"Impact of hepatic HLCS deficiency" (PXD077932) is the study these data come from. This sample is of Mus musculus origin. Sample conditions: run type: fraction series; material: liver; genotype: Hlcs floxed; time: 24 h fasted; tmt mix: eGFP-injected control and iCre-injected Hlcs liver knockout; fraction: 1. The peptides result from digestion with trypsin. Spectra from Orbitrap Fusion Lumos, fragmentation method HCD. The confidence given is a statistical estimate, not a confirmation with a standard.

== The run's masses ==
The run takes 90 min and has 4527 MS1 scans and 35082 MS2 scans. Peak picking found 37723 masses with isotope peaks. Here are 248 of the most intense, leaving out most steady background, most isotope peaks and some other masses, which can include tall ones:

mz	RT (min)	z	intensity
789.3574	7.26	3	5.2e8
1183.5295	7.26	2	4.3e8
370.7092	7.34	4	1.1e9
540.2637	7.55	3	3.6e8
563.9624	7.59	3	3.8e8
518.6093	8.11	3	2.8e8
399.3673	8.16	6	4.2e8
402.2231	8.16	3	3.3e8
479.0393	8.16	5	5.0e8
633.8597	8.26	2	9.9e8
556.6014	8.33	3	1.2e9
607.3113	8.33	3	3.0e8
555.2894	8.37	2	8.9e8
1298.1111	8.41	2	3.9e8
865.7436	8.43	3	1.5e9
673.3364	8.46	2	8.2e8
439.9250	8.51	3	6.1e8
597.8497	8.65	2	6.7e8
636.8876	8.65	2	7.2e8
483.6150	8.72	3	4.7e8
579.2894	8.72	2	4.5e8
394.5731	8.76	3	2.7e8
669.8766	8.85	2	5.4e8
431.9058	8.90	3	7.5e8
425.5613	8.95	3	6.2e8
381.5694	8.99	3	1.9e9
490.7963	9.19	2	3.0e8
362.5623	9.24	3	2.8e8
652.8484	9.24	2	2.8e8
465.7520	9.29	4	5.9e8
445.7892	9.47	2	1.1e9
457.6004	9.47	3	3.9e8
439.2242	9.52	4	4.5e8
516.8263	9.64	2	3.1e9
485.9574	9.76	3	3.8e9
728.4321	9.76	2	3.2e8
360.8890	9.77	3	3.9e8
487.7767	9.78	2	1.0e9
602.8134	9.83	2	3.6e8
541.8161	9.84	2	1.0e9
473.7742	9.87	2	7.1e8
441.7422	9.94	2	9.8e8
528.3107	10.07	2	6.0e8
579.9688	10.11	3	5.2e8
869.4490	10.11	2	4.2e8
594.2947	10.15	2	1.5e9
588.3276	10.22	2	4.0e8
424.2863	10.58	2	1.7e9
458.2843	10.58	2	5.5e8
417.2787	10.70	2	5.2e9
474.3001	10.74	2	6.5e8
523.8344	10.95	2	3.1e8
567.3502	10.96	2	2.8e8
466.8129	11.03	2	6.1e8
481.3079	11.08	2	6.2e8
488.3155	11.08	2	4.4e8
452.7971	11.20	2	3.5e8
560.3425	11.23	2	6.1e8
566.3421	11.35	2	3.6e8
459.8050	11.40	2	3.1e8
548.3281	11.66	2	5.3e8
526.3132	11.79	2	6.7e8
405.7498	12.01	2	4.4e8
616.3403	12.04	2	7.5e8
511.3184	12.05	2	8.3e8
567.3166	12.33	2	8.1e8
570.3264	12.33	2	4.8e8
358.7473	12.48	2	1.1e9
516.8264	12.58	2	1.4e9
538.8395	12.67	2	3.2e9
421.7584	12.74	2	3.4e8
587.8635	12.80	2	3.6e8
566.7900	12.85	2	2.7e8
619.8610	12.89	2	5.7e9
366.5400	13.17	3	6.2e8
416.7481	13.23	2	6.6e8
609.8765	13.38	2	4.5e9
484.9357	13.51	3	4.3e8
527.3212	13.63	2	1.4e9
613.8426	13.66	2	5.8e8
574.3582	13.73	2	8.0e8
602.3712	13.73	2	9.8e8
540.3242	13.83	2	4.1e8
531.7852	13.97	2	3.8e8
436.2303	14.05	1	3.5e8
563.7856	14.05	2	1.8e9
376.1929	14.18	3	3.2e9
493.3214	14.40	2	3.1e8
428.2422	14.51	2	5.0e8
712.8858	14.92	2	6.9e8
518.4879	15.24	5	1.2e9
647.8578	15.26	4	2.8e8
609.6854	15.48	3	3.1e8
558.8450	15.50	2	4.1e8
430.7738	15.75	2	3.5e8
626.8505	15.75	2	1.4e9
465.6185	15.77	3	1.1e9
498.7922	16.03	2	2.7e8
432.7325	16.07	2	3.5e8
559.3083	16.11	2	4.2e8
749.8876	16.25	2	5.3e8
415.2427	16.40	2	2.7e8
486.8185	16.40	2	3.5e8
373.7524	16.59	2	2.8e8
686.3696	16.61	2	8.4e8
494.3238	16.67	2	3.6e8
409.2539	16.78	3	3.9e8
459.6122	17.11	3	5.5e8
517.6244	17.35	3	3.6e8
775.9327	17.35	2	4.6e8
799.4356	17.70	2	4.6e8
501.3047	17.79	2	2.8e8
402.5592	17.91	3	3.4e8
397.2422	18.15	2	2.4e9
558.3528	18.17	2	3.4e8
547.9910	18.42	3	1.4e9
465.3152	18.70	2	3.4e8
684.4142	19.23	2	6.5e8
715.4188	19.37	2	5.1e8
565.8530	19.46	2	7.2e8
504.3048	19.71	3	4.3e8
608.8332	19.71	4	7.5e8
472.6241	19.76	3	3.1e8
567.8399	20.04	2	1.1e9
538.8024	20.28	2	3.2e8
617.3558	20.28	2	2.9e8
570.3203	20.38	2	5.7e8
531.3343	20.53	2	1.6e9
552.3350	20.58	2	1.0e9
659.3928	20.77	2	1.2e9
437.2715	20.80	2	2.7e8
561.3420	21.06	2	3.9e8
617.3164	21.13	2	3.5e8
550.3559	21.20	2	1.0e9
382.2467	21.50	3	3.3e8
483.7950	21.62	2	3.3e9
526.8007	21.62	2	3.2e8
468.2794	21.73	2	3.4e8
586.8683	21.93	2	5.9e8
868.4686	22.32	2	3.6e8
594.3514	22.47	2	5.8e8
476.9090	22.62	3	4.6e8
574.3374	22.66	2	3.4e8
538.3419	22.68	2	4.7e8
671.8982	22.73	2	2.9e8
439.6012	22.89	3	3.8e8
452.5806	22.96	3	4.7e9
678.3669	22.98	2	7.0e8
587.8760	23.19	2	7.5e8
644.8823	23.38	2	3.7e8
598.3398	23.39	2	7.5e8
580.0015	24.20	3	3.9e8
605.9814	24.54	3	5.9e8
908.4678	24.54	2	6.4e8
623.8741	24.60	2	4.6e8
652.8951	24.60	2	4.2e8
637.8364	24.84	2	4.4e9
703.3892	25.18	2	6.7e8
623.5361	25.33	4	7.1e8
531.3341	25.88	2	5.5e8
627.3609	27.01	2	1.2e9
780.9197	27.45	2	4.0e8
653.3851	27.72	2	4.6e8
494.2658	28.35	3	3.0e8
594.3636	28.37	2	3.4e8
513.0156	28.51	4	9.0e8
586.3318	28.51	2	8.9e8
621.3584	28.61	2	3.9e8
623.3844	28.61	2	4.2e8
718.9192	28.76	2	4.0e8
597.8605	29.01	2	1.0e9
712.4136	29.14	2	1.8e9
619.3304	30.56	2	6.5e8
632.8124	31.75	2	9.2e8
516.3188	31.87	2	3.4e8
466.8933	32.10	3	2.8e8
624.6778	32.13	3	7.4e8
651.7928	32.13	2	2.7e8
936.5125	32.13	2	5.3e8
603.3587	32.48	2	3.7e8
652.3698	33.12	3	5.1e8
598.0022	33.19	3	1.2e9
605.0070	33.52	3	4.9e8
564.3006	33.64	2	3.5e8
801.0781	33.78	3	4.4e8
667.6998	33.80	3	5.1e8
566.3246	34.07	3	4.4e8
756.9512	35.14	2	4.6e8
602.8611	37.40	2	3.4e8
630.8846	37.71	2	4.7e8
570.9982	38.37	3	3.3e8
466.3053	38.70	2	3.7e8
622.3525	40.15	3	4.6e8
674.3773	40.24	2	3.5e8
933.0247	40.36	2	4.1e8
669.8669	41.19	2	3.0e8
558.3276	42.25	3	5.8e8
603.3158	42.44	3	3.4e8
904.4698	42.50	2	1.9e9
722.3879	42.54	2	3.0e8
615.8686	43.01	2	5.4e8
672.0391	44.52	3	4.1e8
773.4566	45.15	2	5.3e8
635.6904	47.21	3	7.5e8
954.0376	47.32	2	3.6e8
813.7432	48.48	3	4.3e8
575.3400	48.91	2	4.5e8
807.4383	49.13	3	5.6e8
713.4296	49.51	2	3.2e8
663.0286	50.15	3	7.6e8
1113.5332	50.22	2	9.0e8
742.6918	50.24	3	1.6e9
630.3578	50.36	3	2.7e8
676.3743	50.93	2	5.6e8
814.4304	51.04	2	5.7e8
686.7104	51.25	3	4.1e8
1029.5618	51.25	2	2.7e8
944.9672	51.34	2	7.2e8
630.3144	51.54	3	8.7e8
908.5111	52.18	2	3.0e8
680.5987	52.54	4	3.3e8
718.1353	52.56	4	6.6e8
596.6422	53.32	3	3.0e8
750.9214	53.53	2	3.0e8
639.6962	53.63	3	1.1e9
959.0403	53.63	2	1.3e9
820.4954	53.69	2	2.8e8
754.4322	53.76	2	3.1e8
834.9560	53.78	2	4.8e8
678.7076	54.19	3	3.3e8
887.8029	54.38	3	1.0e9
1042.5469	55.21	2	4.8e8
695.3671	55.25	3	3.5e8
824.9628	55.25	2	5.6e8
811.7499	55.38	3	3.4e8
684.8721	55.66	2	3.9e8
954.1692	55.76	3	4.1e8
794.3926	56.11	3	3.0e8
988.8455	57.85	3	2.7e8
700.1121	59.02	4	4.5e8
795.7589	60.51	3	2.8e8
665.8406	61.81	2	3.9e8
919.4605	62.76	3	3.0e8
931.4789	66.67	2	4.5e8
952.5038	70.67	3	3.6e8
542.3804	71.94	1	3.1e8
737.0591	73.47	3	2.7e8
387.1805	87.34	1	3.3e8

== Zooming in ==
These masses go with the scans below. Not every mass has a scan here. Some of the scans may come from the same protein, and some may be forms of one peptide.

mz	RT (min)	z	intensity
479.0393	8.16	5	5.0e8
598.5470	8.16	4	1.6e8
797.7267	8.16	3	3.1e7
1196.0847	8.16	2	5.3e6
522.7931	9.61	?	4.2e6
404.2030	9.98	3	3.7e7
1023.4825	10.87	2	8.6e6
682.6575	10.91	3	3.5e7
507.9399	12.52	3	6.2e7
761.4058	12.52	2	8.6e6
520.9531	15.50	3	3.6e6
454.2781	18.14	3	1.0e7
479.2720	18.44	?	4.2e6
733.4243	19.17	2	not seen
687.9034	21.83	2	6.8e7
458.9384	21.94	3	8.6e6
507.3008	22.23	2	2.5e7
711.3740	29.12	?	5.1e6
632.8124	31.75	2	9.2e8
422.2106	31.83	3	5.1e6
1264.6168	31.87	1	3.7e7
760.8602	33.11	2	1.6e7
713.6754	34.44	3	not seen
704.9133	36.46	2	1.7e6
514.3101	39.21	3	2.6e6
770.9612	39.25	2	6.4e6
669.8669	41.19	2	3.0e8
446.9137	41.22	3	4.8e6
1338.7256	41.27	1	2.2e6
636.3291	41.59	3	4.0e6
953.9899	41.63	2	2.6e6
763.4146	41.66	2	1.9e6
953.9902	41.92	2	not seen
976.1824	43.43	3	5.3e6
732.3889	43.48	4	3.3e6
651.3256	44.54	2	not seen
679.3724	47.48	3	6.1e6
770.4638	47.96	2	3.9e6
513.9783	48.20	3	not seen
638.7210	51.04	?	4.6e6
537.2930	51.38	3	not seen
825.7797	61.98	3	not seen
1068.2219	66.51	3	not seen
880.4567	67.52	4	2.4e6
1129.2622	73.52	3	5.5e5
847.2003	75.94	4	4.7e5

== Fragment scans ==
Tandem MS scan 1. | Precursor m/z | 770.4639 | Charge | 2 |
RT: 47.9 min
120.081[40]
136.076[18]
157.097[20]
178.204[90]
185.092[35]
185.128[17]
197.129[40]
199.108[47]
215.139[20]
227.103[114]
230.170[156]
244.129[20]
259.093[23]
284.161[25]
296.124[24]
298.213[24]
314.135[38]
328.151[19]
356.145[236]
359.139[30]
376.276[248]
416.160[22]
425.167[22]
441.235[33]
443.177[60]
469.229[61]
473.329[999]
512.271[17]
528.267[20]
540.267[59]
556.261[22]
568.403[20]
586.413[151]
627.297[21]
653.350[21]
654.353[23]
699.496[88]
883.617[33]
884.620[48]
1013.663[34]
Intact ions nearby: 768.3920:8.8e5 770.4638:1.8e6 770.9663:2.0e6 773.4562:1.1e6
Proposed peptide: LTSPEEIALLPK(tmt) (confidence 99%)
From: 5-formyltetrahydrofolate cyclo-ligase (Mthfsl, L7N466)
Fragment assignments:
  157.10 SP-CO internal
  185.09 SP internal
  185.13 IA internal
  197.13 b2-H2O
  199.11 PE-CO internal
  215.14 b2
  227.10 PE internal
  230.17 whole tag
  259.09 EE internal
  284.16 b3-H2O
  296.12 SPE-H2O internal
  298.21 IAL internal
  314.14 SPE internal
  356.15 PEE internal
  376.28 y1
  443.18 SPEE internal
  469.23 PEEI internal
  473.33 y2
  528.27 b5
  540.27 PEEIA internal
  568.40 y3-H2O
  586.41 y3
  653.35 PEEIAL internal
  699.50 y4
  883.62 y6

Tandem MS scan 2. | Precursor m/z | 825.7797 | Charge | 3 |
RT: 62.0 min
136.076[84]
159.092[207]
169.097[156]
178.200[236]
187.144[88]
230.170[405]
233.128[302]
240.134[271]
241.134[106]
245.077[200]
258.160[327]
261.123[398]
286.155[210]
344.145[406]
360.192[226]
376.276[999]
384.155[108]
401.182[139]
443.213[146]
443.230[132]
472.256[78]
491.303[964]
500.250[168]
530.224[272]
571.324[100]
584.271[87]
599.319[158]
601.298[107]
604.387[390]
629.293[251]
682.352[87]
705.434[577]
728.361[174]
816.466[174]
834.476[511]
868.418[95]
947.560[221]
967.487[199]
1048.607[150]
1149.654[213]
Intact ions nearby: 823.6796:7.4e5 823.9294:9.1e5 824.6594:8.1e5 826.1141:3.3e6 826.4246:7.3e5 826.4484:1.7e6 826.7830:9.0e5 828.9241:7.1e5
Proposed peptide: WVDEVVPAAPYVTTLETLDK(tmt) (confidence 99%)
From: Ethanolamine-phosphate cytidylyltransferase (Pcyt2, Q922E4)
Fragment assignments:
  136.08 Imm-Y
  159.09 Imm-W
  169.10 PA internal
  230.17 whole tag
  233.13 PY-CO internal
  240.13 PAA internal
  245.08 DE internal
  258.16 a2
  261.12 PY internal
  286.16 b2
  344.15 VDE internal
  360.19 PYV internal
  376.28 y1
  401.18 b3
  443.21 VDEV internal
  491.30 y2
  500.25 PAAPY internal
  530.22 b4
  599.32 PAAPYV internal
  601.30 a5
  604.39 y3
  629.29 b5
  705.43 y4
  728.36 b6
  816.47 y5-H2O
  834.48 y5
  947.56 y6
  967.49 b9
  1048.61 y7
  1149.65 y8

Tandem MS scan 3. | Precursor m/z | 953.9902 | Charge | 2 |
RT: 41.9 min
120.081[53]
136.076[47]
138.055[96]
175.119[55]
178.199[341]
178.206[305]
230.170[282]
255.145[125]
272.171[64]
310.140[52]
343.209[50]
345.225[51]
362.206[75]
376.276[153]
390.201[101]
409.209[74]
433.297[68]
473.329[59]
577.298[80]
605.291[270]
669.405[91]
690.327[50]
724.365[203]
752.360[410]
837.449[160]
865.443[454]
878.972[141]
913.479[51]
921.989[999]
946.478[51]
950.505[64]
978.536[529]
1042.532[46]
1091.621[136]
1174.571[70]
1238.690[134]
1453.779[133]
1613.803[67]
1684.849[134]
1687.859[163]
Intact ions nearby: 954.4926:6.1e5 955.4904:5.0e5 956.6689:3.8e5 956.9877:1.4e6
Proposed peptide: (tmt)-C(cam)SQFIPM(ox)EVINAPR (confidence 98%)
From: Cytosolic 10-formyltetrahydrofolate dehydrogenase (Aldh1l1, Q8R0Y6)
Fragment assignments:
  120.08 Imm-F
  175.12 y1
  230.17 whole tag
  255.15 y2-NH3
  272.17 y2
  343.21 y3
  362.21 a1
  390.20 b1
  577.30 a3
  605.29 b3
  669.41 y6
  724.37 a4
  752.36 b4
  837.45 a5
  865.44 b5
  921.99 parent-CH4SO 2+
  978.54 y9-CH4SO
  1042.53 y9
  1091.62 y10-CH4SO
  1174.57 b8-CH4SO
  1238.69 y11-CH4SO
  1453.78 y13-CH4SO

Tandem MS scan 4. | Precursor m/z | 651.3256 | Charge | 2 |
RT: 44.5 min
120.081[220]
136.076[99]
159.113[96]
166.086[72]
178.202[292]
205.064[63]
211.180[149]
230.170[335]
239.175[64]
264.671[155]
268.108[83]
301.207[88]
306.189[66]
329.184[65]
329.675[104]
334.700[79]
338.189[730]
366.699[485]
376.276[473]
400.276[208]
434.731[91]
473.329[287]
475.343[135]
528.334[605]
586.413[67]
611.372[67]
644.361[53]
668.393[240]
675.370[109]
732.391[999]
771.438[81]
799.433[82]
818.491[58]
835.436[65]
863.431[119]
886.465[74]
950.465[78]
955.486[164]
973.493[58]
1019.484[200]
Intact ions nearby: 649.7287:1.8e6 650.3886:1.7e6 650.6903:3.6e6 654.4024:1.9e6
Proposed peptide: (tmt)-AVQM(ox)GMSSVF (confidence 99%)
From: Cytosolic 10-formyltetrahydrofolate dehydrogenase (Aldh1l1, Q8R0Y6)
Fragment assignments:
  120.08 Imm-F
  166.09 y1
  230.17 whole tag
  301.21 b1
  400.28 b2
  528.33 b3
  611.37 b4-CH4SO
  668.39 b5-CH4SO
  675.37 b4
  732.39 b5
  799.43 b6-CH4SO
  835.44 a6
  863.43 b6
  886.47 b7-CH4SO
  950.47 b7
  973.49 b8-CH4SO
  1019.48 b8-H2O

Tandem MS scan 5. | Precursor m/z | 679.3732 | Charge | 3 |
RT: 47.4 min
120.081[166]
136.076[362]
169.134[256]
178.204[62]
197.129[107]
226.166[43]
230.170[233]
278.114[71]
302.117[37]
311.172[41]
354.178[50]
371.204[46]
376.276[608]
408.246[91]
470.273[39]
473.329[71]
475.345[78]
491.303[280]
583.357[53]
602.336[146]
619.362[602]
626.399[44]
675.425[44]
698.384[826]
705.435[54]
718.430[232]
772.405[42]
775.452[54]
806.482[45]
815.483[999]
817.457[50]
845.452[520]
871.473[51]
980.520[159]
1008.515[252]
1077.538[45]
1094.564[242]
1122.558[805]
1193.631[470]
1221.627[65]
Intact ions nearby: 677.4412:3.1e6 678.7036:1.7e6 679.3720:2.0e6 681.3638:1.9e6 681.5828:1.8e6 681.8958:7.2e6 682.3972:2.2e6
Proposed peptide: VRDVLDFYNVPVQDK(tmt) (confidence 99%)
From: Large ribosomal subunit protein mL50 (Mrpl50, Q8VDT9)
Fragment assignments:
  120.08 b2-NH3 2+
  136.08 Imm-Y
  169.13 VP-CO internal
  197.13 VP internal
  230.17 whole tag
  278.11 YN internal
  311.17 NVP internal
  354.18 b3-NH3
  371.20 b3
  376.28 y1
  408.25 y5 2+
  470.27 b4
  491.30 y2
  583.36 b5
  602.34 y3-NH3
  619.36 y3
  698.38 b6
  718.43 y4
  815.48 y5
  817.46 a7
  845.45 b7
  980.52 a8
  1008.52 b8
  1094.56 a9
  1122.56 b9
  1193.63 a10
  1221.63 b10

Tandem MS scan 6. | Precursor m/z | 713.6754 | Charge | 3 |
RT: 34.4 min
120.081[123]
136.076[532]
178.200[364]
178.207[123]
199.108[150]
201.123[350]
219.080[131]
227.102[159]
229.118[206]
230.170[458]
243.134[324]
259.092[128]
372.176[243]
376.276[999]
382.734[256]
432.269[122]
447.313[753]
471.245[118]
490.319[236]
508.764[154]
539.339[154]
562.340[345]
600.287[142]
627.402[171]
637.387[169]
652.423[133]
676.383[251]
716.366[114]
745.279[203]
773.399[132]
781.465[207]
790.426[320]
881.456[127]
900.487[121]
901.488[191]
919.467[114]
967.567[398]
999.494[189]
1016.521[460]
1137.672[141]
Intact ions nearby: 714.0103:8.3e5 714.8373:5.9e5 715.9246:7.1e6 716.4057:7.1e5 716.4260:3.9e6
Proposed peptide: EVLEEISC(cam)YPENNDAK(tmt) (confidence 99%)
From: Peripheral plasma membrane protein CASK (Cask, O70589)
Fragment assignments:
  136.08 Imm-Y
  199.11 PE-CO internal
  201.12 a2
  227.10 PE internal
  229.12 b2
  230.17 whole tag
  243.13 LE internal
  259.09 EE internal
  372.18 LEE internal
  376.28 y1
  447.31 y2
  471.25 b4
  508.76 y7 2+
  562.34 y3
  600.29 b5
  676.38 y4
  773.40 y5-NH3
  790.43 y5
  919.47 y6
  999.49 y7-NH3
  1016.52 y7

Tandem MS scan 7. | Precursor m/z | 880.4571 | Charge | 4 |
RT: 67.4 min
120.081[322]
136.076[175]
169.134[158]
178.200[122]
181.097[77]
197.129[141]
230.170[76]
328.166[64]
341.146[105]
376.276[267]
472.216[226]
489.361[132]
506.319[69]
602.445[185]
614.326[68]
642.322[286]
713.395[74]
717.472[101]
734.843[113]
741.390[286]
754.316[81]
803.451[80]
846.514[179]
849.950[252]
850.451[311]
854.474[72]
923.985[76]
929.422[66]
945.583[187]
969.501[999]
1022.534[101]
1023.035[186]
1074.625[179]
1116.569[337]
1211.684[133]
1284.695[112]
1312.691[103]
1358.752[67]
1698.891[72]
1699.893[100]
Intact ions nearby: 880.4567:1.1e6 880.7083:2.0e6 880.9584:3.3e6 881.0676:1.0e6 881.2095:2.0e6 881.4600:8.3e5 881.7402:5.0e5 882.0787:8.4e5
Proposed peptide: RAEDGIVLDFPVYPTFPQDFHEVEDLIK(tmt) (confidence 99%)
From: Phenazine biosynthesis-like domain-containing protein 1 (Pbld1, Q9DCG6)
Fragment assignments:
  120.08 Imm-F
  136.08 Imm-Y
  169.13 PV-CO internal
  197.13 PV internal
  230.17 whole tag
  341.15 PQD internal
  376.28 y1
  472.22 b4
  489.36 y2
  602.45 y3
  614.33 a6
  642.32 b6
  713.40 a7
  717.47 y4
  741.39 b7
  754.32 PQDFHE internal
  846.51 y5
  849.95 y12 2+
  850.45 y12 2+ isotope
  854.47 b8
  945.58 y6
  969.50 b9
  1022.53 y15 2+
  1023.04 y15 2+ isotope
  1074.63 y7
  1116.57 b10
  1211.68 y8
  1284.70 a12
  1312.69 b12
  1358.75 y9
  1698.89 y12
  1699.89 y12 isotope

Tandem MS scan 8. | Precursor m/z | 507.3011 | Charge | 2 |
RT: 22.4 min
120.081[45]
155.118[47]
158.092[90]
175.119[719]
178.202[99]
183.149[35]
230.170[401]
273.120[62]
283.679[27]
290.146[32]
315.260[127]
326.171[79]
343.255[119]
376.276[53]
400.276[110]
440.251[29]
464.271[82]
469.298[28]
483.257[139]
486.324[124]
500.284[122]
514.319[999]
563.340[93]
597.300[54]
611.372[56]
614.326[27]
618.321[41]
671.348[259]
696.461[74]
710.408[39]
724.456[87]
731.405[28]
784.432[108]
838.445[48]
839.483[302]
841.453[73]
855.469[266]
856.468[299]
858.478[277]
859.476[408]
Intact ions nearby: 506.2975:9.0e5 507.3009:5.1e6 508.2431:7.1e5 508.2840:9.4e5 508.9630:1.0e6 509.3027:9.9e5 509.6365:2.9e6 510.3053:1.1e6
Proposed peptide: (tmt)-IGNPLDR (confidence 99%)
From: Cytosolic 10-formyltetrahydrofolate dehydrogenase (Aldh1l1, Q8R0Y6)
Fragment assignments:
  158.09 y1-NH3
  175.12 y1
  230.17 whole tag
  273.12 y2-NH3
  290.15 y2
  315.26 a1
  326.17 PLD internal
  343.26 b1
  400.28 b2
  483.26 y4-NH3
  486.32 a3
  500.28 y4
  514.32 b3
  597.30 y5-NH3
  611.37 b4
  614.33 y5
  671.35 y6
  696.46 a5
  724.46 b5
  839.48 b6

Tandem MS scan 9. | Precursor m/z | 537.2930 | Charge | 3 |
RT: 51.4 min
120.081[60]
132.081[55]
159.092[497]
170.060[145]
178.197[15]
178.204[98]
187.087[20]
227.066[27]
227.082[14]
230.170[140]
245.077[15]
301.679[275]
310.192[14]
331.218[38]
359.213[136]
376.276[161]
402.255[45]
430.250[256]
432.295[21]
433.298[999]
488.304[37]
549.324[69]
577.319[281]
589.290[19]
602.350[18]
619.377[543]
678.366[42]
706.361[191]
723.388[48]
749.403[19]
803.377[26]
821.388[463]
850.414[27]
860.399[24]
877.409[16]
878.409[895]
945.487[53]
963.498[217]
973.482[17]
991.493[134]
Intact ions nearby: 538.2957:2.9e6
Proposed peptide: (tmt)-EAFEN(deam)GLWGK(tmt) (confidence 99%)
From: Cytosolic 10-formyltetrahydrofolate dehydrogenase (Aldh1l1, Q8R0Y6)
Fragment assignments:
  120.08 Imm-F
  159.09 Imm-W
  227.07 EN(deam)-H2O internal
  230.17 whole tag
  245.08 EN(deam) internal
  301.68 y3-NH3 2+
  310.19 y3 2+
  331.22 a1
  359.21 b1
  376.28 y1
  402.26 a2
  430.25 b2
  433.30 y2
  549.32 a3
  577.32 b3
  602.35 y3-NH3
  619.38 y3
  678.37 a4
  706.36 b4
  803.38 b5-H2O
  821.39 b5
  850.41 a6
  860.40 b6-H2O
  878.41 b6
  963.50 a7
  973.48 b7-H2O
  991.49 b7

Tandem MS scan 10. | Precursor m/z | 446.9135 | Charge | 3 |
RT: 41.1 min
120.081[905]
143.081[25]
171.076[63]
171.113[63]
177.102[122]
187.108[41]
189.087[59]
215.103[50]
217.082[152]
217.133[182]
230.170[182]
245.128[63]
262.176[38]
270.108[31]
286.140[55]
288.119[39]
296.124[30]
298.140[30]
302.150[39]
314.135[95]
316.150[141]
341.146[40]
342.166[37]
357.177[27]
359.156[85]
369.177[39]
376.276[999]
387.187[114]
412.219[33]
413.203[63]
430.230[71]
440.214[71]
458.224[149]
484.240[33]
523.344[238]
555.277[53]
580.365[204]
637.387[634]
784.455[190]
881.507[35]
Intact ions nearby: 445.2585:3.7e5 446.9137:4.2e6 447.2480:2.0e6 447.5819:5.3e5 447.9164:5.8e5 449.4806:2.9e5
Proposed peptide: TDVAAPFGGFK(tmt) (confidence 99%)
From: Cytosolic 10-formyltetrahydrofolate dehydrogenase (Aldh1l1, Q8R0Y6)
Fragment assignments:
  120.08 Imm-F
  143.08 AA internal
  171.11 VA internal
  187.11 DV-CO internal
  189.09 a2
  215.10 DV internal
  217.08 b2
  217.13 PF-CO internal
  230.17 whole tag
  245.13 PF internal
  262.18 y2 2+
  286.14 DVA internal
  298.14 b3-H2O
  302.15 PFG internal
  316.15 b3
  357.18 DVAA internal
  369.18 b4-H2O
  376.28 y1
  387.19 b4
  430.23 a5
  440.21 b5-H2O
  458.22 b5
  523.34 y2
  555.28 b6
  580.37 y3
  637.39 y4
  784.46 y5
  881.51 y6

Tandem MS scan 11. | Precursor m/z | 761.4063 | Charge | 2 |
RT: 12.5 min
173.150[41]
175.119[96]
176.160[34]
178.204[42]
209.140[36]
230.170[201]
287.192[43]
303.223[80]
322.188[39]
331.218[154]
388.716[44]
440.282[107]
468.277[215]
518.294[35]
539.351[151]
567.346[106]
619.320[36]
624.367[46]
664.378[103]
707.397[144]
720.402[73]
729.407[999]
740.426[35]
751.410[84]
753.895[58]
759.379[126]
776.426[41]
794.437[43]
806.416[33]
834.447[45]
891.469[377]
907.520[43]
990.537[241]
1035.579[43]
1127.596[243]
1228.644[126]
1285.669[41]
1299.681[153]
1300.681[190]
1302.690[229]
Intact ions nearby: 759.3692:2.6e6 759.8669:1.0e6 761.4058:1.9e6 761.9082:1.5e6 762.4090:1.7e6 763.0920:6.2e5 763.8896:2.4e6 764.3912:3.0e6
Proposed peptide: (tmt)-THVGM(ox)SIQTFR (confidence 99%)
From: Cytosolic 10-formyltetrahydrofolate dehydrogenase (Aldh1l1, Q8R0Y6)
Fragment assignments:
  175.12 y1
  230.17 whole tag
  303.22 a1
  322.19 y2
  331.22 b1
  440.28 a2
  468.28 b2
  539.35 a3
  567.35 b3
  624.37 b4
  664.38 y5
  729.41 parent-CH4SO 2+
  751.41 y6
  794.44 b6-CH4SO
  834.45 y7-CH4SO
  891.47 y8-CH4SO
  907.52 b7-CH4SO
  990.54 y9-CH4SO
  1035.58 b8-CH4SO
  1127.60 y10-CH4SO

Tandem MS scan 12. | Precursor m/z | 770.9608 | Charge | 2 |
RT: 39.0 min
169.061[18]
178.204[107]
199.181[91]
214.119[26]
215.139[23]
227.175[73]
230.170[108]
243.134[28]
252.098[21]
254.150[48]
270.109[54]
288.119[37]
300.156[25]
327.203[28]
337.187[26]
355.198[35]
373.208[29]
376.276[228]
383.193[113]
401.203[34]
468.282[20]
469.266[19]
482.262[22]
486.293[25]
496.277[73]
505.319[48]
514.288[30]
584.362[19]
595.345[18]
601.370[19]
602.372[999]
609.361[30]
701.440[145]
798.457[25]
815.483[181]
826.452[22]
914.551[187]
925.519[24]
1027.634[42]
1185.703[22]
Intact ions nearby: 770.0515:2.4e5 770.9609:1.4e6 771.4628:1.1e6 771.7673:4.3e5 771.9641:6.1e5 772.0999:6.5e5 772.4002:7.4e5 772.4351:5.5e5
Proposed peptide: LLEGTIVNVPEK(tmt) (confidence 99%)
From: ATP-dependent clpX-like chaperone, mitochondrial (Clpx, Q9JHS4)
Fragment assignments:
  199.18 a2
  214.12 VN internal
  215.14 TI internal
  227.18 b2
  230.17 whole tag
  243.13 LE internal
  270.11 EGT-H2O internal
  288.12 EGT internal
  300.16 LEG internal
  327.20 IVN internal
  376.28 y1
  401.20 LEGT internal
  486.29 a5
  496.28 b5-H2O
  505.32 y2
  514.29 b5
  584.36 y3-H2O
  602.37 y3
  609.36 b6-H2O
  701.44 y4
  798.46 y5-NH3
  815.48 y5
  914.55 y6
  1027.63 y7
  1185.70 y9

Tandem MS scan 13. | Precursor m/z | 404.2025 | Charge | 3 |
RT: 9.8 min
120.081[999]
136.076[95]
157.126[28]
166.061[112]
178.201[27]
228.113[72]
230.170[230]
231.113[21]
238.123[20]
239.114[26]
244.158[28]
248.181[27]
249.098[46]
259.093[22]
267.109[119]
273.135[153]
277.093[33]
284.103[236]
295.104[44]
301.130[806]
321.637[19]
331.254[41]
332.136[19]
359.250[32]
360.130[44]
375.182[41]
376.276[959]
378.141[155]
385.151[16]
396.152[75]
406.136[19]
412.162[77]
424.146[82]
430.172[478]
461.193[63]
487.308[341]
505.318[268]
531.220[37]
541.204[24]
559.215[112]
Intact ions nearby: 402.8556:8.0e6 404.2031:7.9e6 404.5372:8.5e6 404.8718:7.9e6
Proposed peptide: YHEEFEK(tmt) (confidence 99%)
From: LIM and SH3 domain protein 1 (Lasp1, Q61792)
Fragment assignments:
  120.08 Imm-F
  136.08 Imm-Y
  230.17 whole tag
  239.11 HE-CO internal
  244.16 y2-H2O 2+
  249.10 HE-H2O internal
  259.09 EE internal
  267.11 HE internal
  273.14 a2
  301.13 b2
  359.25 y1-NH3
  376.28 y1
  378.14 HEE-H2O internal
  396.15 HEE internal
  412.16 b3-H2O
  430.17 b3
  487.31 y2-H2O
  505.32 y2
  531.22 a4
  541.20 b4-H2O
  559.22 b4

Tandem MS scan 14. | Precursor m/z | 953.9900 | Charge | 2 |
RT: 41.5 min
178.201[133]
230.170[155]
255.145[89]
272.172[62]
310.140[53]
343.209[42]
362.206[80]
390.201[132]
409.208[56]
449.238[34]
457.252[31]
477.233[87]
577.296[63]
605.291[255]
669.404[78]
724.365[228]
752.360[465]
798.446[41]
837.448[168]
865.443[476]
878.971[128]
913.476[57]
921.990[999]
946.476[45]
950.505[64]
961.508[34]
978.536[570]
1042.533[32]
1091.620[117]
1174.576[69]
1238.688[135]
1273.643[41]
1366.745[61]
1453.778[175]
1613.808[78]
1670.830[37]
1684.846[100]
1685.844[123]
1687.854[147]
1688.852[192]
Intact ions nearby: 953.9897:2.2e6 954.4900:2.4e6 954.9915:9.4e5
The same precursor as scan 3 and at about the same time. Shared peaks include that scan's b1, b3, b4, b5, y2, y3, y6 and y9.
Proposed peptide: (tmt)-C(cam)SQFIPM(ox)EVINAPR (confidence 98%)
From: Cytosolic 10-formyltetrahydrofolate dehydrogenase (Aldh1l1, Q8R0Y6)
Fragment assignments:
  230.17 whole tag
  255.15 y2-NH3
  272.17 y2
  343.21 y3
  362.21 a1
  390.20 b1
  449.24 a2
  457.25 y4
  477.23 b2
  577.30 a3
  605.29 b3
  669.40 y6
  724.37 a4
  752.36 b4
  798.45 y7
  837.45 a5
  865.44 b5
  921.99 parent-CH4SO 2+
  978.54 y9-CH4SO
  1042.53 y9
  1091.62 y10-CH4SO
  1174.58 b8-CH4SO
  1238.69 y11-CH4SO
  1273.64 b9-CH4SO
  1366.75 y12-CH4SO
  1453.78 y13-CH4SO

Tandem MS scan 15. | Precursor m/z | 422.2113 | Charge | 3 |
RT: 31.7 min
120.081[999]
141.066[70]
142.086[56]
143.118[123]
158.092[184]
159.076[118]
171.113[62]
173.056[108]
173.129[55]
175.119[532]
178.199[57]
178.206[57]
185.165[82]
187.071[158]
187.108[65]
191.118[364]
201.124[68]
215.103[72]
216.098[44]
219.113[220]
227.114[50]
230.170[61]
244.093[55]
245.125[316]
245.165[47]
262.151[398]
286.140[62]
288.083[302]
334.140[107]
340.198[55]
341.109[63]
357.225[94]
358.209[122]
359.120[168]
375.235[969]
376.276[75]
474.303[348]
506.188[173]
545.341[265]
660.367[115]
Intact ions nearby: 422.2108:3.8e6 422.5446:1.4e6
Proposed peptide: FADGDVDAVLSR (confidence 99%)
From: Cytosolic 10-formyltetrahydrofolate dehydrogenase (Aldh1l1, Q8R0Y6)
Fragment assignments:
  120.08 Imm-F
  143.12 AV-CO internal
  158.09 y1-NH3
  159.08 AD-CO internal
  171.11 AV internal
  173.06 DG internal
  173.13 LS-CO internal
  175.12 y1
  187.07 AD internal
  187.11 DV-CO internal
  191.12 a2
  201.12 LS internal
  215.10 DV internal
  219.11 b2
  244.09 ADG internal
  245.13 y2-NH3
  262.15 y2
  286.14 VDA internal
  288.08 DGD internal
  334.14 b3
  357.23 y3-H2O
  358.21 y3-NH3
  359.12 ADGD internal
  375.24 y3
  474.30 y4
  506.19 b5
  545.34 y5
  660.37 y6

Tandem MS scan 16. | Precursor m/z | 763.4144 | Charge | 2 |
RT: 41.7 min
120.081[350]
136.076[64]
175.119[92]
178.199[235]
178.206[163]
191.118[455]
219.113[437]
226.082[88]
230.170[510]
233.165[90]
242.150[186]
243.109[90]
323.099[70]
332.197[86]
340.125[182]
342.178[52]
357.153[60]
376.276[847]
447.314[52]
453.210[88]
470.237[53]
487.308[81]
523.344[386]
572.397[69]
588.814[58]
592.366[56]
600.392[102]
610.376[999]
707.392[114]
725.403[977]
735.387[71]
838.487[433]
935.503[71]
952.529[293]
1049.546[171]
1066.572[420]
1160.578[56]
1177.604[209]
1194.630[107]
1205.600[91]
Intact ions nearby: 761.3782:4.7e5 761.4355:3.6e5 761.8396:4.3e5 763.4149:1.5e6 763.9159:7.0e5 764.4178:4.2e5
Proposed peptide: AFIQNNLDSFK(tmt) (confidence 99%)
From: Cytochrome P450 7A1 (Cyp7a1, Q64505)
Fragment assignments:
  120.08 Imm-F
  191.12 a2
  219.11 b2
  230.17 whole tag
  242.15 IQ internal
  243.11 QN internal
  332.20 b3
  342.18 NNL internal
  357.15 QNN internal
  376.28 y1
  470.24 IQNN internal
  523.34 y2
  588.81 y8-H2O 2+
  592.37 y3-H2O
  610.38 y3
  707.39 y4-H2O
  725.40 y4
  838.49 y5
  935.50 y6-NH3
  952.53 y6
  1049.55 y7-NH3
  1066.57 y7
  1177.60 y8-NH3
  1194.63 y8

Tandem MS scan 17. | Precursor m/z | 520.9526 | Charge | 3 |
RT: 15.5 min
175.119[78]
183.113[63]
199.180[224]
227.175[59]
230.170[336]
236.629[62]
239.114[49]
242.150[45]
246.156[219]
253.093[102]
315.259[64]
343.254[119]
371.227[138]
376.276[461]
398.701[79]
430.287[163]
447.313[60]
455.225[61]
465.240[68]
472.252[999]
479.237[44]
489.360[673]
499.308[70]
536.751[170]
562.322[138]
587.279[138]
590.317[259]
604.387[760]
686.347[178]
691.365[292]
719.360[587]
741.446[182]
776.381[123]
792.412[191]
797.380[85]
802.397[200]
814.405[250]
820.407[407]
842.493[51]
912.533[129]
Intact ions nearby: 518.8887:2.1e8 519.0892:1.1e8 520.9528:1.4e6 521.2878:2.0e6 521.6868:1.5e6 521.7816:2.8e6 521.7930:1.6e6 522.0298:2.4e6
Proposed peptide: (tmt)-LSC(cam)ETHDLK(tmt) (confidence 99%)
From: Leukemia inhibitory factor receptor (Lifr, P42703)
Fragment assignments:
  230.17 whole tag
  239.11 TH internal
  253.09 HD internal
  315.26 a1
  343.25 b1
  371.23 y4 2+
  376.28 y1
  430.29 b2
  479.24 b6 2+
  489.36 y2
  536.75 b7 2+
  562.32 a3
  590.32 b3
  604.39 y3
  691.37 a4
  719.36 b4
  741.45 y4
  792.41 a5
  802.40 b5-H2O
  820.41 b5
  842.49 y5

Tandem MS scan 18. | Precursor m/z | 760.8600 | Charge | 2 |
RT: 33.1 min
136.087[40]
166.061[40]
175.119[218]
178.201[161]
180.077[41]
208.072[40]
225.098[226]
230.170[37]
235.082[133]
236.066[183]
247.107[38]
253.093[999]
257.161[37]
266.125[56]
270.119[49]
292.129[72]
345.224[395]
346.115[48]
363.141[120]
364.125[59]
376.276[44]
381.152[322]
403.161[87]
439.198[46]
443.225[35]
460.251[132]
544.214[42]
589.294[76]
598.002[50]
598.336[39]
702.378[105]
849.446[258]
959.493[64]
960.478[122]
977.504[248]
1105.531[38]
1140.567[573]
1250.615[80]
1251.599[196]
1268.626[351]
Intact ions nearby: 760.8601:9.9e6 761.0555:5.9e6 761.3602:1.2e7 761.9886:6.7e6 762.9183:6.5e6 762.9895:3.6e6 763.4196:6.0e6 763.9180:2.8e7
Proposed peptide: unassigned

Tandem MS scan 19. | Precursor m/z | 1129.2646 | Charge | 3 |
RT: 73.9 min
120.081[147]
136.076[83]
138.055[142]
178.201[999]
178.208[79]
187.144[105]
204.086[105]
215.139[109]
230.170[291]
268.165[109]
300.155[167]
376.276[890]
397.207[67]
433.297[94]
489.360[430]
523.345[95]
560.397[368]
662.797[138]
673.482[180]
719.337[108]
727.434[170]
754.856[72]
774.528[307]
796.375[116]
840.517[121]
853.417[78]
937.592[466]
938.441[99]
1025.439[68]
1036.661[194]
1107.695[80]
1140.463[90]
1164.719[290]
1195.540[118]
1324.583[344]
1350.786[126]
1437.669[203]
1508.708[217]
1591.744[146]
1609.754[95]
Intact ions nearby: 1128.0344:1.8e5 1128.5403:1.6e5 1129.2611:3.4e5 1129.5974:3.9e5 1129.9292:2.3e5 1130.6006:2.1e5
Proposed peptide: LADLMEQHQEELATIEALDAGAVYTLALK(tmt) (confidence 99%)
From: Cytosolic 10-formyltetrahydrofolate dehydrogenase (Aldh1l1, Q8R0Y6)
Fragment assignments:
  136.08 Imm-Y
  187.14 TI-CO internal
  215.14 TI internal
  230.17 whole tag
  300.16 b3
  376.28 y1
  489.36 y2
  560.40 y3
  662.80 b11 2+
  673.48 y4
  719.34 b12 2+
  754.86 b13 2+
  774.53 y5
  796.38 b14-H2O 2+
  853.42 b15-NH3 2+
  937.59 y6
  938.44 b8
  1036.66 y7
  1107.70 y8
  1164.72 y9
  1195.54 b10
  1324.58 b11
  1350.79 y11
  1437.67 b12
  1508.71 b13
  1591.74 b14-H2O
  1609.75 b14

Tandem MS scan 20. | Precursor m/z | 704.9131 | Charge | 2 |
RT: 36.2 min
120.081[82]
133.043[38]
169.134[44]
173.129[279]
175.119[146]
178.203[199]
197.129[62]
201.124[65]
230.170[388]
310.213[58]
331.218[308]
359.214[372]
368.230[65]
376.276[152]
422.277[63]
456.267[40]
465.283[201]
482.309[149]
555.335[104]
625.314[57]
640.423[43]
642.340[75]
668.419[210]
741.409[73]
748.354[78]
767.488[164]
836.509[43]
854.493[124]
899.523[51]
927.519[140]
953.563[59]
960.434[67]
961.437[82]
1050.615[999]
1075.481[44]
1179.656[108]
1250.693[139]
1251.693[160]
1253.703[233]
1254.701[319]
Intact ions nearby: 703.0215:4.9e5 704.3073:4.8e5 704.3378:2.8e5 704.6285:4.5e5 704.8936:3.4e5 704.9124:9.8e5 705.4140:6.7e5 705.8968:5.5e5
Proposed peptide: (tmt)-EPVLVC(cam)PPLR (confidence 99%)
From: Large ribosomal subunit protein mL50 (Mrpl50, Q8VDT9)
Fragment assignments:
  133.04 Imm-C(cam)
  169.13 PV-CO internal
  175.12 y1
  197.13 PV internal
  230.17 whole tag
  310.21 PVL internal
  331.22 a1
  359.21 b1
  368.23 y3-NH3
  456.27 b2
  465.28 y4-NH3
  482.31 y4
  555.34 b3
  625.31 y5-NH3
  640.42 a4
  642.34 y5
  668.42 b4
  741.41 y6
  767.49 b5
  854.49 y7
  899.52 a6
  927.52 b6
  953.56 y8
  1050.62 y9

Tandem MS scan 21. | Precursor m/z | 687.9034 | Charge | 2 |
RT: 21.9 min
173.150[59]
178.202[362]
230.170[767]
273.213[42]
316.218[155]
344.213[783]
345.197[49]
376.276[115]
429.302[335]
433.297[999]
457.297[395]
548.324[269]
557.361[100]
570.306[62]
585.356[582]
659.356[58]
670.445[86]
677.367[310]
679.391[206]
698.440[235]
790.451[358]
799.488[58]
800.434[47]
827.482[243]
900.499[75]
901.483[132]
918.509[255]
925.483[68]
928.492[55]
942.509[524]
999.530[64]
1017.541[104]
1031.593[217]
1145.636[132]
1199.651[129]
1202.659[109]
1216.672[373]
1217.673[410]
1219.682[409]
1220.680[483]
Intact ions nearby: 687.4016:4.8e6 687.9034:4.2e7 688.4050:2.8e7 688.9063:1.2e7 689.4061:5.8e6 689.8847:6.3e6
Proposed peptide: (tmt)-NIQLEDGK(tmt) (confidence 99%)
From: Cytosolic 10-formyltetrahydrofolate dehydrogenase (Aldh1l1, Q8R0Y6)
Fragment assignments:
  230.17 whole tag
  316.22 a1
  344.21 b1
  376.28 y1
  429.30 a2
  433.30 y2
  457.30 b2
  548.32 y3
  557.36 a3
  585.36 b3
  659.36 y4-H2O
  670.45 a4
  677.37 y4
  679.39 parent-NH3 2+
  698.44 b4
  790.45 y5
  799.49 a5
  827.48 b5
  900.50 y6-H2O
  901.48 y6-NH3
  918.51 y6
  925.48 b6-NH3
  942.51 b6
  999.53 b7
  1031.59 y7

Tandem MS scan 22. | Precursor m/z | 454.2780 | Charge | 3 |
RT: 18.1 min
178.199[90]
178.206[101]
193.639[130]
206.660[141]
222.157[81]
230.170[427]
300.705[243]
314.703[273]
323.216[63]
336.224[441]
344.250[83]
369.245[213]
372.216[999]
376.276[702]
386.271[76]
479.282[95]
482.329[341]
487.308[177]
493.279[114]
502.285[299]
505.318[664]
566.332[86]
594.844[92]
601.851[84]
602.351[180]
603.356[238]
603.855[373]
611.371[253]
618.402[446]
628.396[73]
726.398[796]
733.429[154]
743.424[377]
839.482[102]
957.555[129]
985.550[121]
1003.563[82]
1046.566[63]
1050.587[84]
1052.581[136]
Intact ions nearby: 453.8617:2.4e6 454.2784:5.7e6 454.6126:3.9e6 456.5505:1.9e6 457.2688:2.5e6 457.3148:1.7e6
Proposed peptide: (tmt)-RIEDLEK(tmt) (confidence 99%)
From: PRKC apoptosis WT1 regulator protein (Pawr, Q925B0)
Fragment assignments:
  193.64 b1 2+
  230.17 whole tag
  314.70 b3 2+
  372.22 b4 2+
  376.28 y1
  386.27 b1
  482.33 b2-NH3
  487.31 y2-H2O
  493.28 b6 2+
  505.32 y2
  611.37 b3-NH3
  618.40 y3
  628.40 b3
  726.40 b4-NH3
  733.43 y4
  743.42 b4
  839.48 b5-NH3
  957.56 a6
  985.55 b6

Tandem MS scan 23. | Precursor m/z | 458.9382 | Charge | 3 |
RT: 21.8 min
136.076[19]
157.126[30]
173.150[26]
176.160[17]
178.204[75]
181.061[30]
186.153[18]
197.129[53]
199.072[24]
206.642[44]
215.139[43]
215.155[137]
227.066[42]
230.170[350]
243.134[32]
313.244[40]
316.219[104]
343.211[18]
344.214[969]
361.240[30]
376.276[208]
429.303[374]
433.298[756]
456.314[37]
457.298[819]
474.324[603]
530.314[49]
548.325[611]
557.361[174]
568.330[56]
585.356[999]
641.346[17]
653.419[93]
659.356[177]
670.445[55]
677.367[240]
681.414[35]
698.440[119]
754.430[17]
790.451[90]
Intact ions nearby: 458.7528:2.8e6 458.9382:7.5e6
Same neutral mass as scan 21, at another charge and at about the same time. Recurring here: scan 21's b2, b3, b4, y1, y2, y3, y4 and y5.
Proposed peptide: (tmt)-NIQLEDGK(tmt) (confidence 99%)
From: Cytosolic 10-formyltetrahydrofolate dehydrogenase (Aldh1l1, Q8R0Y6)
Fragment assignments:
  215.14 LE-CO internal
  230.17 whole tag
  243.13 LE internal
  316.22 a1
  344.21 b1
  376.28 y1
  429.30 a2
  433.30 y2
  457.30 b2
  530.31 y3-H2O
  548.33 y3
  557.36 a3
  568.33 b3-NH3
  585.36 b3
  659.36 y4-H2O
  670.45 a4
  677.37 y4
  681.41 b4-NH3
  698.44 b4
  790.45 y5

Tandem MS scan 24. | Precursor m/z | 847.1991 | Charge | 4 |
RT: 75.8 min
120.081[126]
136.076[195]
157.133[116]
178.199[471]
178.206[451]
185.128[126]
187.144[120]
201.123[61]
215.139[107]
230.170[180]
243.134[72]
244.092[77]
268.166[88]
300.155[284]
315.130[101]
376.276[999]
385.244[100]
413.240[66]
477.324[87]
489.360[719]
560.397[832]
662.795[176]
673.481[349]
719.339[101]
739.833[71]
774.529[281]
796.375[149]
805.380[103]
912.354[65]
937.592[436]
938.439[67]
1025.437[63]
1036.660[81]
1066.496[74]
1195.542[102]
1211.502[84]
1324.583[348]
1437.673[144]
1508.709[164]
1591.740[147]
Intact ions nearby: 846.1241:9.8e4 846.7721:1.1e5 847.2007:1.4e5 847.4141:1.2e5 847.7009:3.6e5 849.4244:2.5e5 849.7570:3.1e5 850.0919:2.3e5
The same neutral mass as scan 19, at another charge, but 2 min later. Shared peaks include that scan's b13, y1, y2, y3, y4, y5, y6 and y7.
Proposed peptide: LADLMEQHQEELATIEALDAGAVYTLALK(tmt) (confidence 99%)
From: Cytosolic 10-formyltetrahydrofolate dehydrogenase (Aldh1l1, Q8R0Y6)
Fragment assignments:
  136.08 Imm-Y
  157.13 a2
  185.13 b2
  187.14 TI-CO internal
  215.14 TI internal
  230.17 whole tag
  243.13 EL internal
  244.09 DAG internal
  300.16 b3
  315.13 DAGA internal
  376.28 y1
  385.24 a4
  413.24 b4
  489.36 y2
  560.40 y3
  662.80 b11 2+
  673.48 y4
  719.34 b12 2+
  774.53 y5
  796.38 b14-H2O 2+
  805.38 b14 2+
  937.59 y6
  938.44 b8
  1036.66 y7
  1066.50 b9
  1195.54 b10
  1324.58 b11
  1437.67 b12
  1508.71 b13
  1591.74 b14-H2O

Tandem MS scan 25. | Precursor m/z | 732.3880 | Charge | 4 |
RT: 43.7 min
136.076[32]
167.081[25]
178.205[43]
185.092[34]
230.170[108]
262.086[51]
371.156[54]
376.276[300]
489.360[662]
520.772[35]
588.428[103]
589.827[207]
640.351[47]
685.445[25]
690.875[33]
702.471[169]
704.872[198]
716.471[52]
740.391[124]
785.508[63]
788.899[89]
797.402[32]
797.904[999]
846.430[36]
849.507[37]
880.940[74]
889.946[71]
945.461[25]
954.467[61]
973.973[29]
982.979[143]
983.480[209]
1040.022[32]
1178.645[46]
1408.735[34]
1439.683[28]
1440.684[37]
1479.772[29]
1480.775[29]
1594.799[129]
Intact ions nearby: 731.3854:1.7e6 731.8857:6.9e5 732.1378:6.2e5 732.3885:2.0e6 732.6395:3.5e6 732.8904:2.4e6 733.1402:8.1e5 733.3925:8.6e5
Proposed peptide: (tmt)-EK(tmt)PSYDTEADPSEGLM(ox)NVLK(tmt) (confidence 99%)
From: Calcyclin-binding protein (Cacybp, Q9CXW3)
Fragment assignments:
  136.08 Imm-Y
  167.08 PS-H2O internal
  185.09 PS internal
  230.17 whole tag
  262.09 M(ox)N internal
  371.16 ADPS internal
  376.28 y1
  489.36 y2
  588.43 y3
  589.83 b6 2+
  640.35 b7 2+
  685.45 y4-NH3
  702.47 y4
  704.87 b8 2+
  716.47 b2
  740.39 b9 2+
  785.51 y5-CH4SO
  788.90 b10-H2O 2+
  797.90 b10 2+
  846.43 b11 2+
  849.51 y5
  880.94 b12-H2O 2+
  889.95 b12 2+
  945.46 b13-H2O 2+
  954.47 b13 2+
  973.97 b14-H2O 2+
  982.98 b14 2+
  983.48 b14 2+ isotope
  1178.65 b6
  1408.74 b8
  1479.77 b9
  1480.78 b9 isotope
  1594.80 b10

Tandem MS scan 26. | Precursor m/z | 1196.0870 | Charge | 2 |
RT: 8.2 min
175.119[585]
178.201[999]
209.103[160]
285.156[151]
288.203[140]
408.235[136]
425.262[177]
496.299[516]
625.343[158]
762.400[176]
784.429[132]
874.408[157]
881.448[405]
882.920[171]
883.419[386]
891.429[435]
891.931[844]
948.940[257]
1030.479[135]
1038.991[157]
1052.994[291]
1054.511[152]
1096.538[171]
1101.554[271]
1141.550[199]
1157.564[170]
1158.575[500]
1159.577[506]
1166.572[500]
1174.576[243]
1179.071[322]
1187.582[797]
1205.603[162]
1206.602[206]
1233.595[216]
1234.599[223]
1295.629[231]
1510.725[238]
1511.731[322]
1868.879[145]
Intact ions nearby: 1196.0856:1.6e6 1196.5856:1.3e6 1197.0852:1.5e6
Proposed peptide: IGNPLDRDTNHGPQNHEAHLR (confidence 99%)
From: Cytosolic 10-formyltetrahydrofolate dehydrogenase (Aldh1l1, Q8R0Y6)
Fragment assignments:
  175.12 y1
  209.10 AH internal
  285.16 b3
  288.20 y2
  408.24 y3-NH3
  425.26 y3
  496.30 y4
  625.34 y5
  762.40 y6
  881.45 b8
  882.92 y15-NH3 2+
  891.43 y15 2+
  891.93 y15 2+ isotope
  948.94 y16 2+
  1096.54 b10
  1101.55 y9
  1141.55 y10-NH3
  1158.58 y10
  1159.58 y10 isotope
  1187.58 parent-NH3 2+
  1205.60 a11
  1206.60 a11 isotope
  1233.60 b11
  1234.60 b11 isotope
  1295.63 y11
  1510.73 y13
  1511.73 y13 isotope

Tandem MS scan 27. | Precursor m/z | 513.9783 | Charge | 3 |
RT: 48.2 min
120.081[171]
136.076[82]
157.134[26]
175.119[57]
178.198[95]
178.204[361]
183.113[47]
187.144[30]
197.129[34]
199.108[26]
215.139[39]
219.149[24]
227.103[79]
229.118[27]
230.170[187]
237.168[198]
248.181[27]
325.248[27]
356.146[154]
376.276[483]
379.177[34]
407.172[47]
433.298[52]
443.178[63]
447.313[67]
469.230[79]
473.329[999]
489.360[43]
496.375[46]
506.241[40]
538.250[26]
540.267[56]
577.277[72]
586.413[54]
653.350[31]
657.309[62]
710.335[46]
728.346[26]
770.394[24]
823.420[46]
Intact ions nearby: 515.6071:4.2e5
The same neutral mass as scan 1, at another charge and at about the same time. Shared peaks include that scan's b2, y1, y2 and y3.
Proposed peptide: LTSPEEIALLPK(tmt) (confidence 99%)
From: 5-formyltetrahydrofolate cyclo-ligase (Mthfsl, L7N466)
Fragment assignments:
  187.14 a2
  197.13 b2-H2O
  199.11 PE-CO internal
  215.14 b2
  227.10 PE internal
  230.17 whole tag
  237.17 y2 2+
  356.15 PEE internal
  376.28 y1
  443.18 SPEE internal
  469.23 PEEI internal
  473.33 y2
  540.27 PEEIA internal
  586.41 y3
  653.35 PEEIAL internal
  657.31 b6
  770.39 b7
  823.42 b8-H2O

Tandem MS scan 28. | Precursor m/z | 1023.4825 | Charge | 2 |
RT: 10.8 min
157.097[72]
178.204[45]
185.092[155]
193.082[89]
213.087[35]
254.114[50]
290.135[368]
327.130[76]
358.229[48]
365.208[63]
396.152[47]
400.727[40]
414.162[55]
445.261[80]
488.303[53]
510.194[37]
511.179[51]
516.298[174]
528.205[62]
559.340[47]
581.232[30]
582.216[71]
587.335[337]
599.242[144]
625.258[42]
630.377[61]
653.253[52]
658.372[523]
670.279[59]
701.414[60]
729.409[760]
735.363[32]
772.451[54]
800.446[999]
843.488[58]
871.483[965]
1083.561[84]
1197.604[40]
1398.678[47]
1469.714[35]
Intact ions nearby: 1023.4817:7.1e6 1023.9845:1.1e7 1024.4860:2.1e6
Proposed peptide: (tmt)-GASAAAAAAPDNSNAASEPSS (confidence 99%)
From: Selenide, water dikinase 2 (Sephs2, P97364)
Fragment assignments:
  157.10 PS-CO internal
  185.09 PS internal
  193.08 y2
  213.09 PD internal
  290.14 y3
  327.13 PDN internal
  358.23 b2
  414.16 PDNS internal
  445.26 b3
  488.30 a4
  516.30 b4
  528.21 PDNSN internal
  559.34 a5
  587.34 b5
  599.24 PDNSNA internal
  630.38 a6
  658.37 b6
  701.41 a7
  729.41 b7
  772.45 a8
  800.45 b8
  843.49 a9
  871.48 b9
  1083.56 b11
  1197.60 b12
  1398.68 b14
  1469.71 b15

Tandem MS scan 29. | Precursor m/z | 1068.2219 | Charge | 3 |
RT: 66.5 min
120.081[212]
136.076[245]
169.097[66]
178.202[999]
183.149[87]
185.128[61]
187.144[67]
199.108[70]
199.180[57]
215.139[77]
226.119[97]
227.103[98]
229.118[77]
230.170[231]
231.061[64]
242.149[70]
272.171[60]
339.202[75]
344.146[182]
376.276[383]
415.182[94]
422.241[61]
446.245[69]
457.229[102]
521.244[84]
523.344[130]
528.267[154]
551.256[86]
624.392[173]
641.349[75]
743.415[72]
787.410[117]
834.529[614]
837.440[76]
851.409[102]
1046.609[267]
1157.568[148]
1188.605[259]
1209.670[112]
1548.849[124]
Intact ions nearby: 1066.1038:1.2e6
Proposed peptide: DDIIALYPQLM(ox)HLDPEIYPDPLTFK(tmt) (confidence 95%)
From: Cytochrome P450 7A1 (Cyp7a1, Q64505)
Fragment assignments:
  120.08 Imm-F
  136.08 Imm-Y
  185.13 IA internal
  187.14 LT-CO internal
  199.11 PE-CO internal
  215.14 LT internal
  226.12 PQ internal
  227.10 PE internal
  229.12 DI internal
  230.17 whole tag
  231.06 b2
  242.15 QL internal
  339.20 PQL internal
  344.15 b3
  376.28 y1
  457.23 b4
  523.34 y2
  528.27 b5
  624.39 y3
  641.35 b6
  834.53 y5
  1046.61 y7
  1209.67 y8
  1548.85 y11

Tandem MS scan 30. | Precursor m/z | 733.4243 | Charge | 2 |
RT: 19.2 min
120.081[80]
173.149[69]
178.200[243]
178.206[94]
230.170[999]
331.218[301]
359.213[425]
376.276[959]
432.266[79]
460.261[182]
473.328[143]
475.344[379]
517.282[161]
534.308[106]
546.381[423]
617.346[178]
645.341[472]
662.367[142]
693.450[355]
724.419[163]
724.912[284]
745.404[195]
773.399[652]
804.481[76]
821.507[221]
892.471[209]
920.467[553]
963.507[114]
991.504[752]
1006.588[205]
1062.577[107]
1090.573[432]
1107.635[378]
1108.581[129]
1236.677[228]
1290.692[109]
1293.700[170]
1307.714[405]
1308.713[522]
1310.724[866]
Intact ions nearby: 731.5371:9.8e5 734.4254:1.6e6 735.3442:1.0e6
Proposed peptide: (tmt)-ETGQQFAVK(tmt) (confidence 99%)
From: Peripheral plasma membrane protein CASK (Cask, O70589)
Fragment assignments:
  120.08 Imm-F
  230.17 whole tag
  331.22 a1
  359.21 b1
  376.28 y1
  432.27 a2
  460.26 b2
  475.34 y2
  517.28 b3
  546.38 y3
  617.35 a4
  645.34 b4
  693.45 y4
  724.42 parent-H2O 2+
  724.91 parent-NH3 2+
  745.40 a5
  773.40 b5
  804.48 y5-NH3
  821.51 y5
  892.47 a6
  920.47 b6
  963.51 a7
  991.50 b7
  1006.59 y7
  1062.58 a8
  1090.57 b8
  1107.64 y8

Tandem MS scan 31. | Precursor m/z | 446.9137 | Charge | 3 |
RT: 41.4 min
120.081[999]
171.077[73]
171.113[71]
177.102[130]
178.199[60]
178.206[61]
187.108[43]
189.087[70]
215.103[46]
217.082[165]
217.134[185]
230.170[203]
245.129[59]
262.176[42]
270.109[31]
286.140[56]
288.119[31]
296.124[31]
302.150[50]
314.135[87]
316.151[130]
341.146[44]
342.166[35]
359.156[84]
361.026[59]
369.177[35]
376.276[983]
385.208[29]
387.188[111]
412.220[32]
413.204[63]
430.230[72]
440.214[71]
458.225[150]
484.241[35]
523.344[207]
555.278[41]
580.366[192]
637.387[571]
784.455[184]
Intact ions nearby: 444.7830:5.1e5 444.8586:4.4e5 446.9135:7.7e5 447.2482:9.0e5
Same precursor as scan 10 and at about the same time. The peaks in common include that scan's b5, b6, y1, y2, y2 2+, y3, y4 and y5.
Proposed peptide: TDVAAPFGGFK(tmt) (confidence 99%)
From: Cytosolic 10-formyltetrahydrofolate dehydrogenase (Aldh1l1, Q8R0Y6)
Fragment assignments:
  120.08 Imm-F
  171.11 VA internal
  187.11 DV-CO internal
  189.09 a2
  215.10 DV internal
  217.08 b2
  217.13 PF-CO internal
  230.17 whole tag
  245.13 PF internal
  262.18 y2 2+
  286.14 DVA internal
  302.15 PFG internal
  316.15 b3
  369.18 b4-H2O
  376.28 y1
  387.19 b4
  430.23 a5
  440.21 b5-H2O
  458.23 b5
  523.34 y2
  555.28 b6
  580.37 y3
  637.39 y4
  784.46 y5

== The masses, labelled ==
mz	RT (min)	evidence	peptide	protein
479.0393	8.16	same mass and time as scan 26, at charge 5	IGNPLDRDTNHGPQNHEAHLR	Aldh1l1
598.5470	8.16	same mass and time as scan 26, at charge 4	IGNPLDRDTNHGPQNHEAHLR	Aldh1l1
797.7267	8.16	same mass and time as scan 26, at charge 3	IGNPLDRDTNHGPQNHEAHLR	Aldh1l1
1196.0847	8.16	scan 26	IGNPLDRDTNHGPQNHEAHLR	Aldh1l1
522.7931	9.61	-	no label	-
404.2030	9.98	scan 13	YHEEFEK(tmt)	Lasp1
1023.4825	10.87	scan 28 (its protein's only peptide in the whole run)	(tmt)-GASAAAAAAPDNSNAASEPSS	Sephs2 (rests on one peptide)
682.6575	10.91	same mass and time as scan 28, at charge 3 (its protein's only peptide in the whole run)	(tmt)-GASAAAAAAPDNSNAASEPSS	Sephs2 (rests on one peptide)
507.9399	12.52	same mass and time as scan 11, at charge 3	(tmt)-THVGM(ox)SIQTFR	Aldh1l1
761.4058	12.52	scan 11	(tmt)-THVGM(ox)SIQTFR	Aldh1l1
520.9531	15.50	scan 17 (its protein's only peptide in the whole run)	(tmt)-LSC(cam)ETHDLK(tmt)	Lifr (rests on one peptide)
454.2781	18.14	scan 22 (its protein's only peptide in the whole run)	(tmt)-RIEDLEK(tmt)	Pawr (rests on one peptide)
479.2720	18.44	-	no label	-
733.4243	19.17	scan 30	(tmt)-ETGQQFAVK(tmt)	Cask
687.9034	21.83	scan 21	(tmt)-NIQLEDGK(tmt)	Aldh1l1
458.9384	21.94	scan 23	(tmt)-NIQLEDGK(tmt)	Aldh1l1
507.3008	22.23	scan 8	(tmt)-IGNPLDR	Aldh1l1
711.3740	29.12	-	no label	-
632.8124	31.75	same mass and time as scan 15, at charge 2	FADGDVDAVLSR	Aldh1l1
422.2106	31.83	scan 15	FADGDVDAVLSR	Aldh1l1
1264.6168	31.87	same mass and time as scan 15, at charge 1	FADGDVDAVLSR	Aldh1l1
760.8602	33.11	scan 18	no label	-
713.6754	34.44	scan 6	EVLEEISC(cam)YPENNDAK(tmt)	Cask
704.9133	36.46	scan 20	(tmt)-EPVLVC(cam)PPLR	Mrpl50
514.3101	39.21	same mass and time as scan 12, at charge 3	LLEGTIVNVPEK(tmt)	Clpx
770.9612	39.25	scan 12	LLEGTIVNVPEK(tmt)	Clpx
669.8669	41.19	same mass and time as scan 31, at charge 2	TDVAAPFGGFK(tmt)	Aldh1l1
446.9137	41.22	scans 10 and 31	TDVAAPFGGFK(tmt)	Aldh1l1
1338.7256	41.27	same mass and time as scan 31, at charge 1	TDVAAPFGGFK(tmt)	Aldh1l1
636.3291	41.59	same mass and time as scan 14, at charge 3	(tmt)-C(cam)SQFIPM(ox)EVINAPR	Aldh1l1
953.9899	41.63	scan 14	(tmt)-C(cam)SQFIPM(ox)EVINAPR	Aldh1l1
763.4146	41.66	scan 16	AFIQNNLDSFK(tmt)	Cyp7a1
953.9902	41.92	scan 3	(tmt)-C(cam)SQFIPM(ox)EVINAPR	Aldh1l1
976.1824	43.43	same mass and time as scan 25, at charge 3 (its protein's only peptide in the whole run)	(tmt)-EK(tmt)PSYDTEADPSEGLM(ox)NVLK(tmt)	Cacybp (rests on one peptide)
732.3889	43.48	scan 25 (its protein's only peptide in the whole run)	(tmt)-EK(tmt)PSYDTEADPSEGLM(ox)NVLK(tmt)	Cacybp (rests on one peptide)
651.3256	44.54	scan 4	(tmt)-AVQM(ox)GMSSVF	Aldh1l1
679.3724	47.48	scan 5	VRDVLDFYNVPVQDK(tmt)	Mrpl50
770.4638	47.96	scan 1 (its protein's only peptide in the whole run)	LTSPEEIALLPK(tmt)	Mthfsl (rests on one peptide)
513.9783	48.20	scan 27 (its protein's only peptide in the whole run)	LTSPEEIALLPK(tmt)	Mthfsl (rests on one peptide)
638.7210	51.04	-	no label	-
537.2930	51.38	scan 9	(tmt)-EAFEN(deam)GLWGK(tmt)	Aldh1l1
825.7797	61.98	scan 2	WVDEVVPAAPYVTTLETLDK(tmt)	Pcyt2
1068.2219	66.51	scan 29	DDIIALYPQLM(ox)HLDPEIYPDPLTFK(tmt)	Cyp7a1
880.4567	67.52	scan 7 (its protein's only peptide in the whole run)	RAEDGIVLDFPVYPTFPQDFHEVEDLIK(tmt)	Pbld1 (rests on one peptide)
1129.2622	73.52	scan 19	LADLMEQHQEELATIEALDAGAVYTLALK(tmt)	Aldh1l1
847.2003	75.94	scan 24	LADLMEQHQEELATIEALDAGAVYTLALK(tmt)	Aldh1l1

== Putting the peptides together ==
- Scans 3, 4, 8, 9, 10, 11, 14, 15, 19, 21, 23, 24, 26 and 31: 10 peptides of Cytosolic 10-formyltetrahydrofolate dehydrogenase (Aldh1l1, Q8R0Y6). These scans cover residues 86-99, 291-298, 470-479, 492-531, 691-700, 736-756, 815-826 and 866-876 of its 902 residues.
- Scans 5 and 20: 2 peptides of Large ribosomal subunit protein mL50 (Mrpl50, Q8VDT9). These scans cover residues 48-57 and 124-138 of its 159 residues.
- Scans 6 and 30: 2 peptides of Peripheral plasma membrane protein CASK (Cask, O70589). These scans cover residues 33-41 and 411-426 of its 926 residues.
- Scans 16 and 29: 2 peptides of Cytochrome P450 7A1 (Cyp7a1, Q64505). These scans cover residues 200-210 and 384-408 of its 503 residues.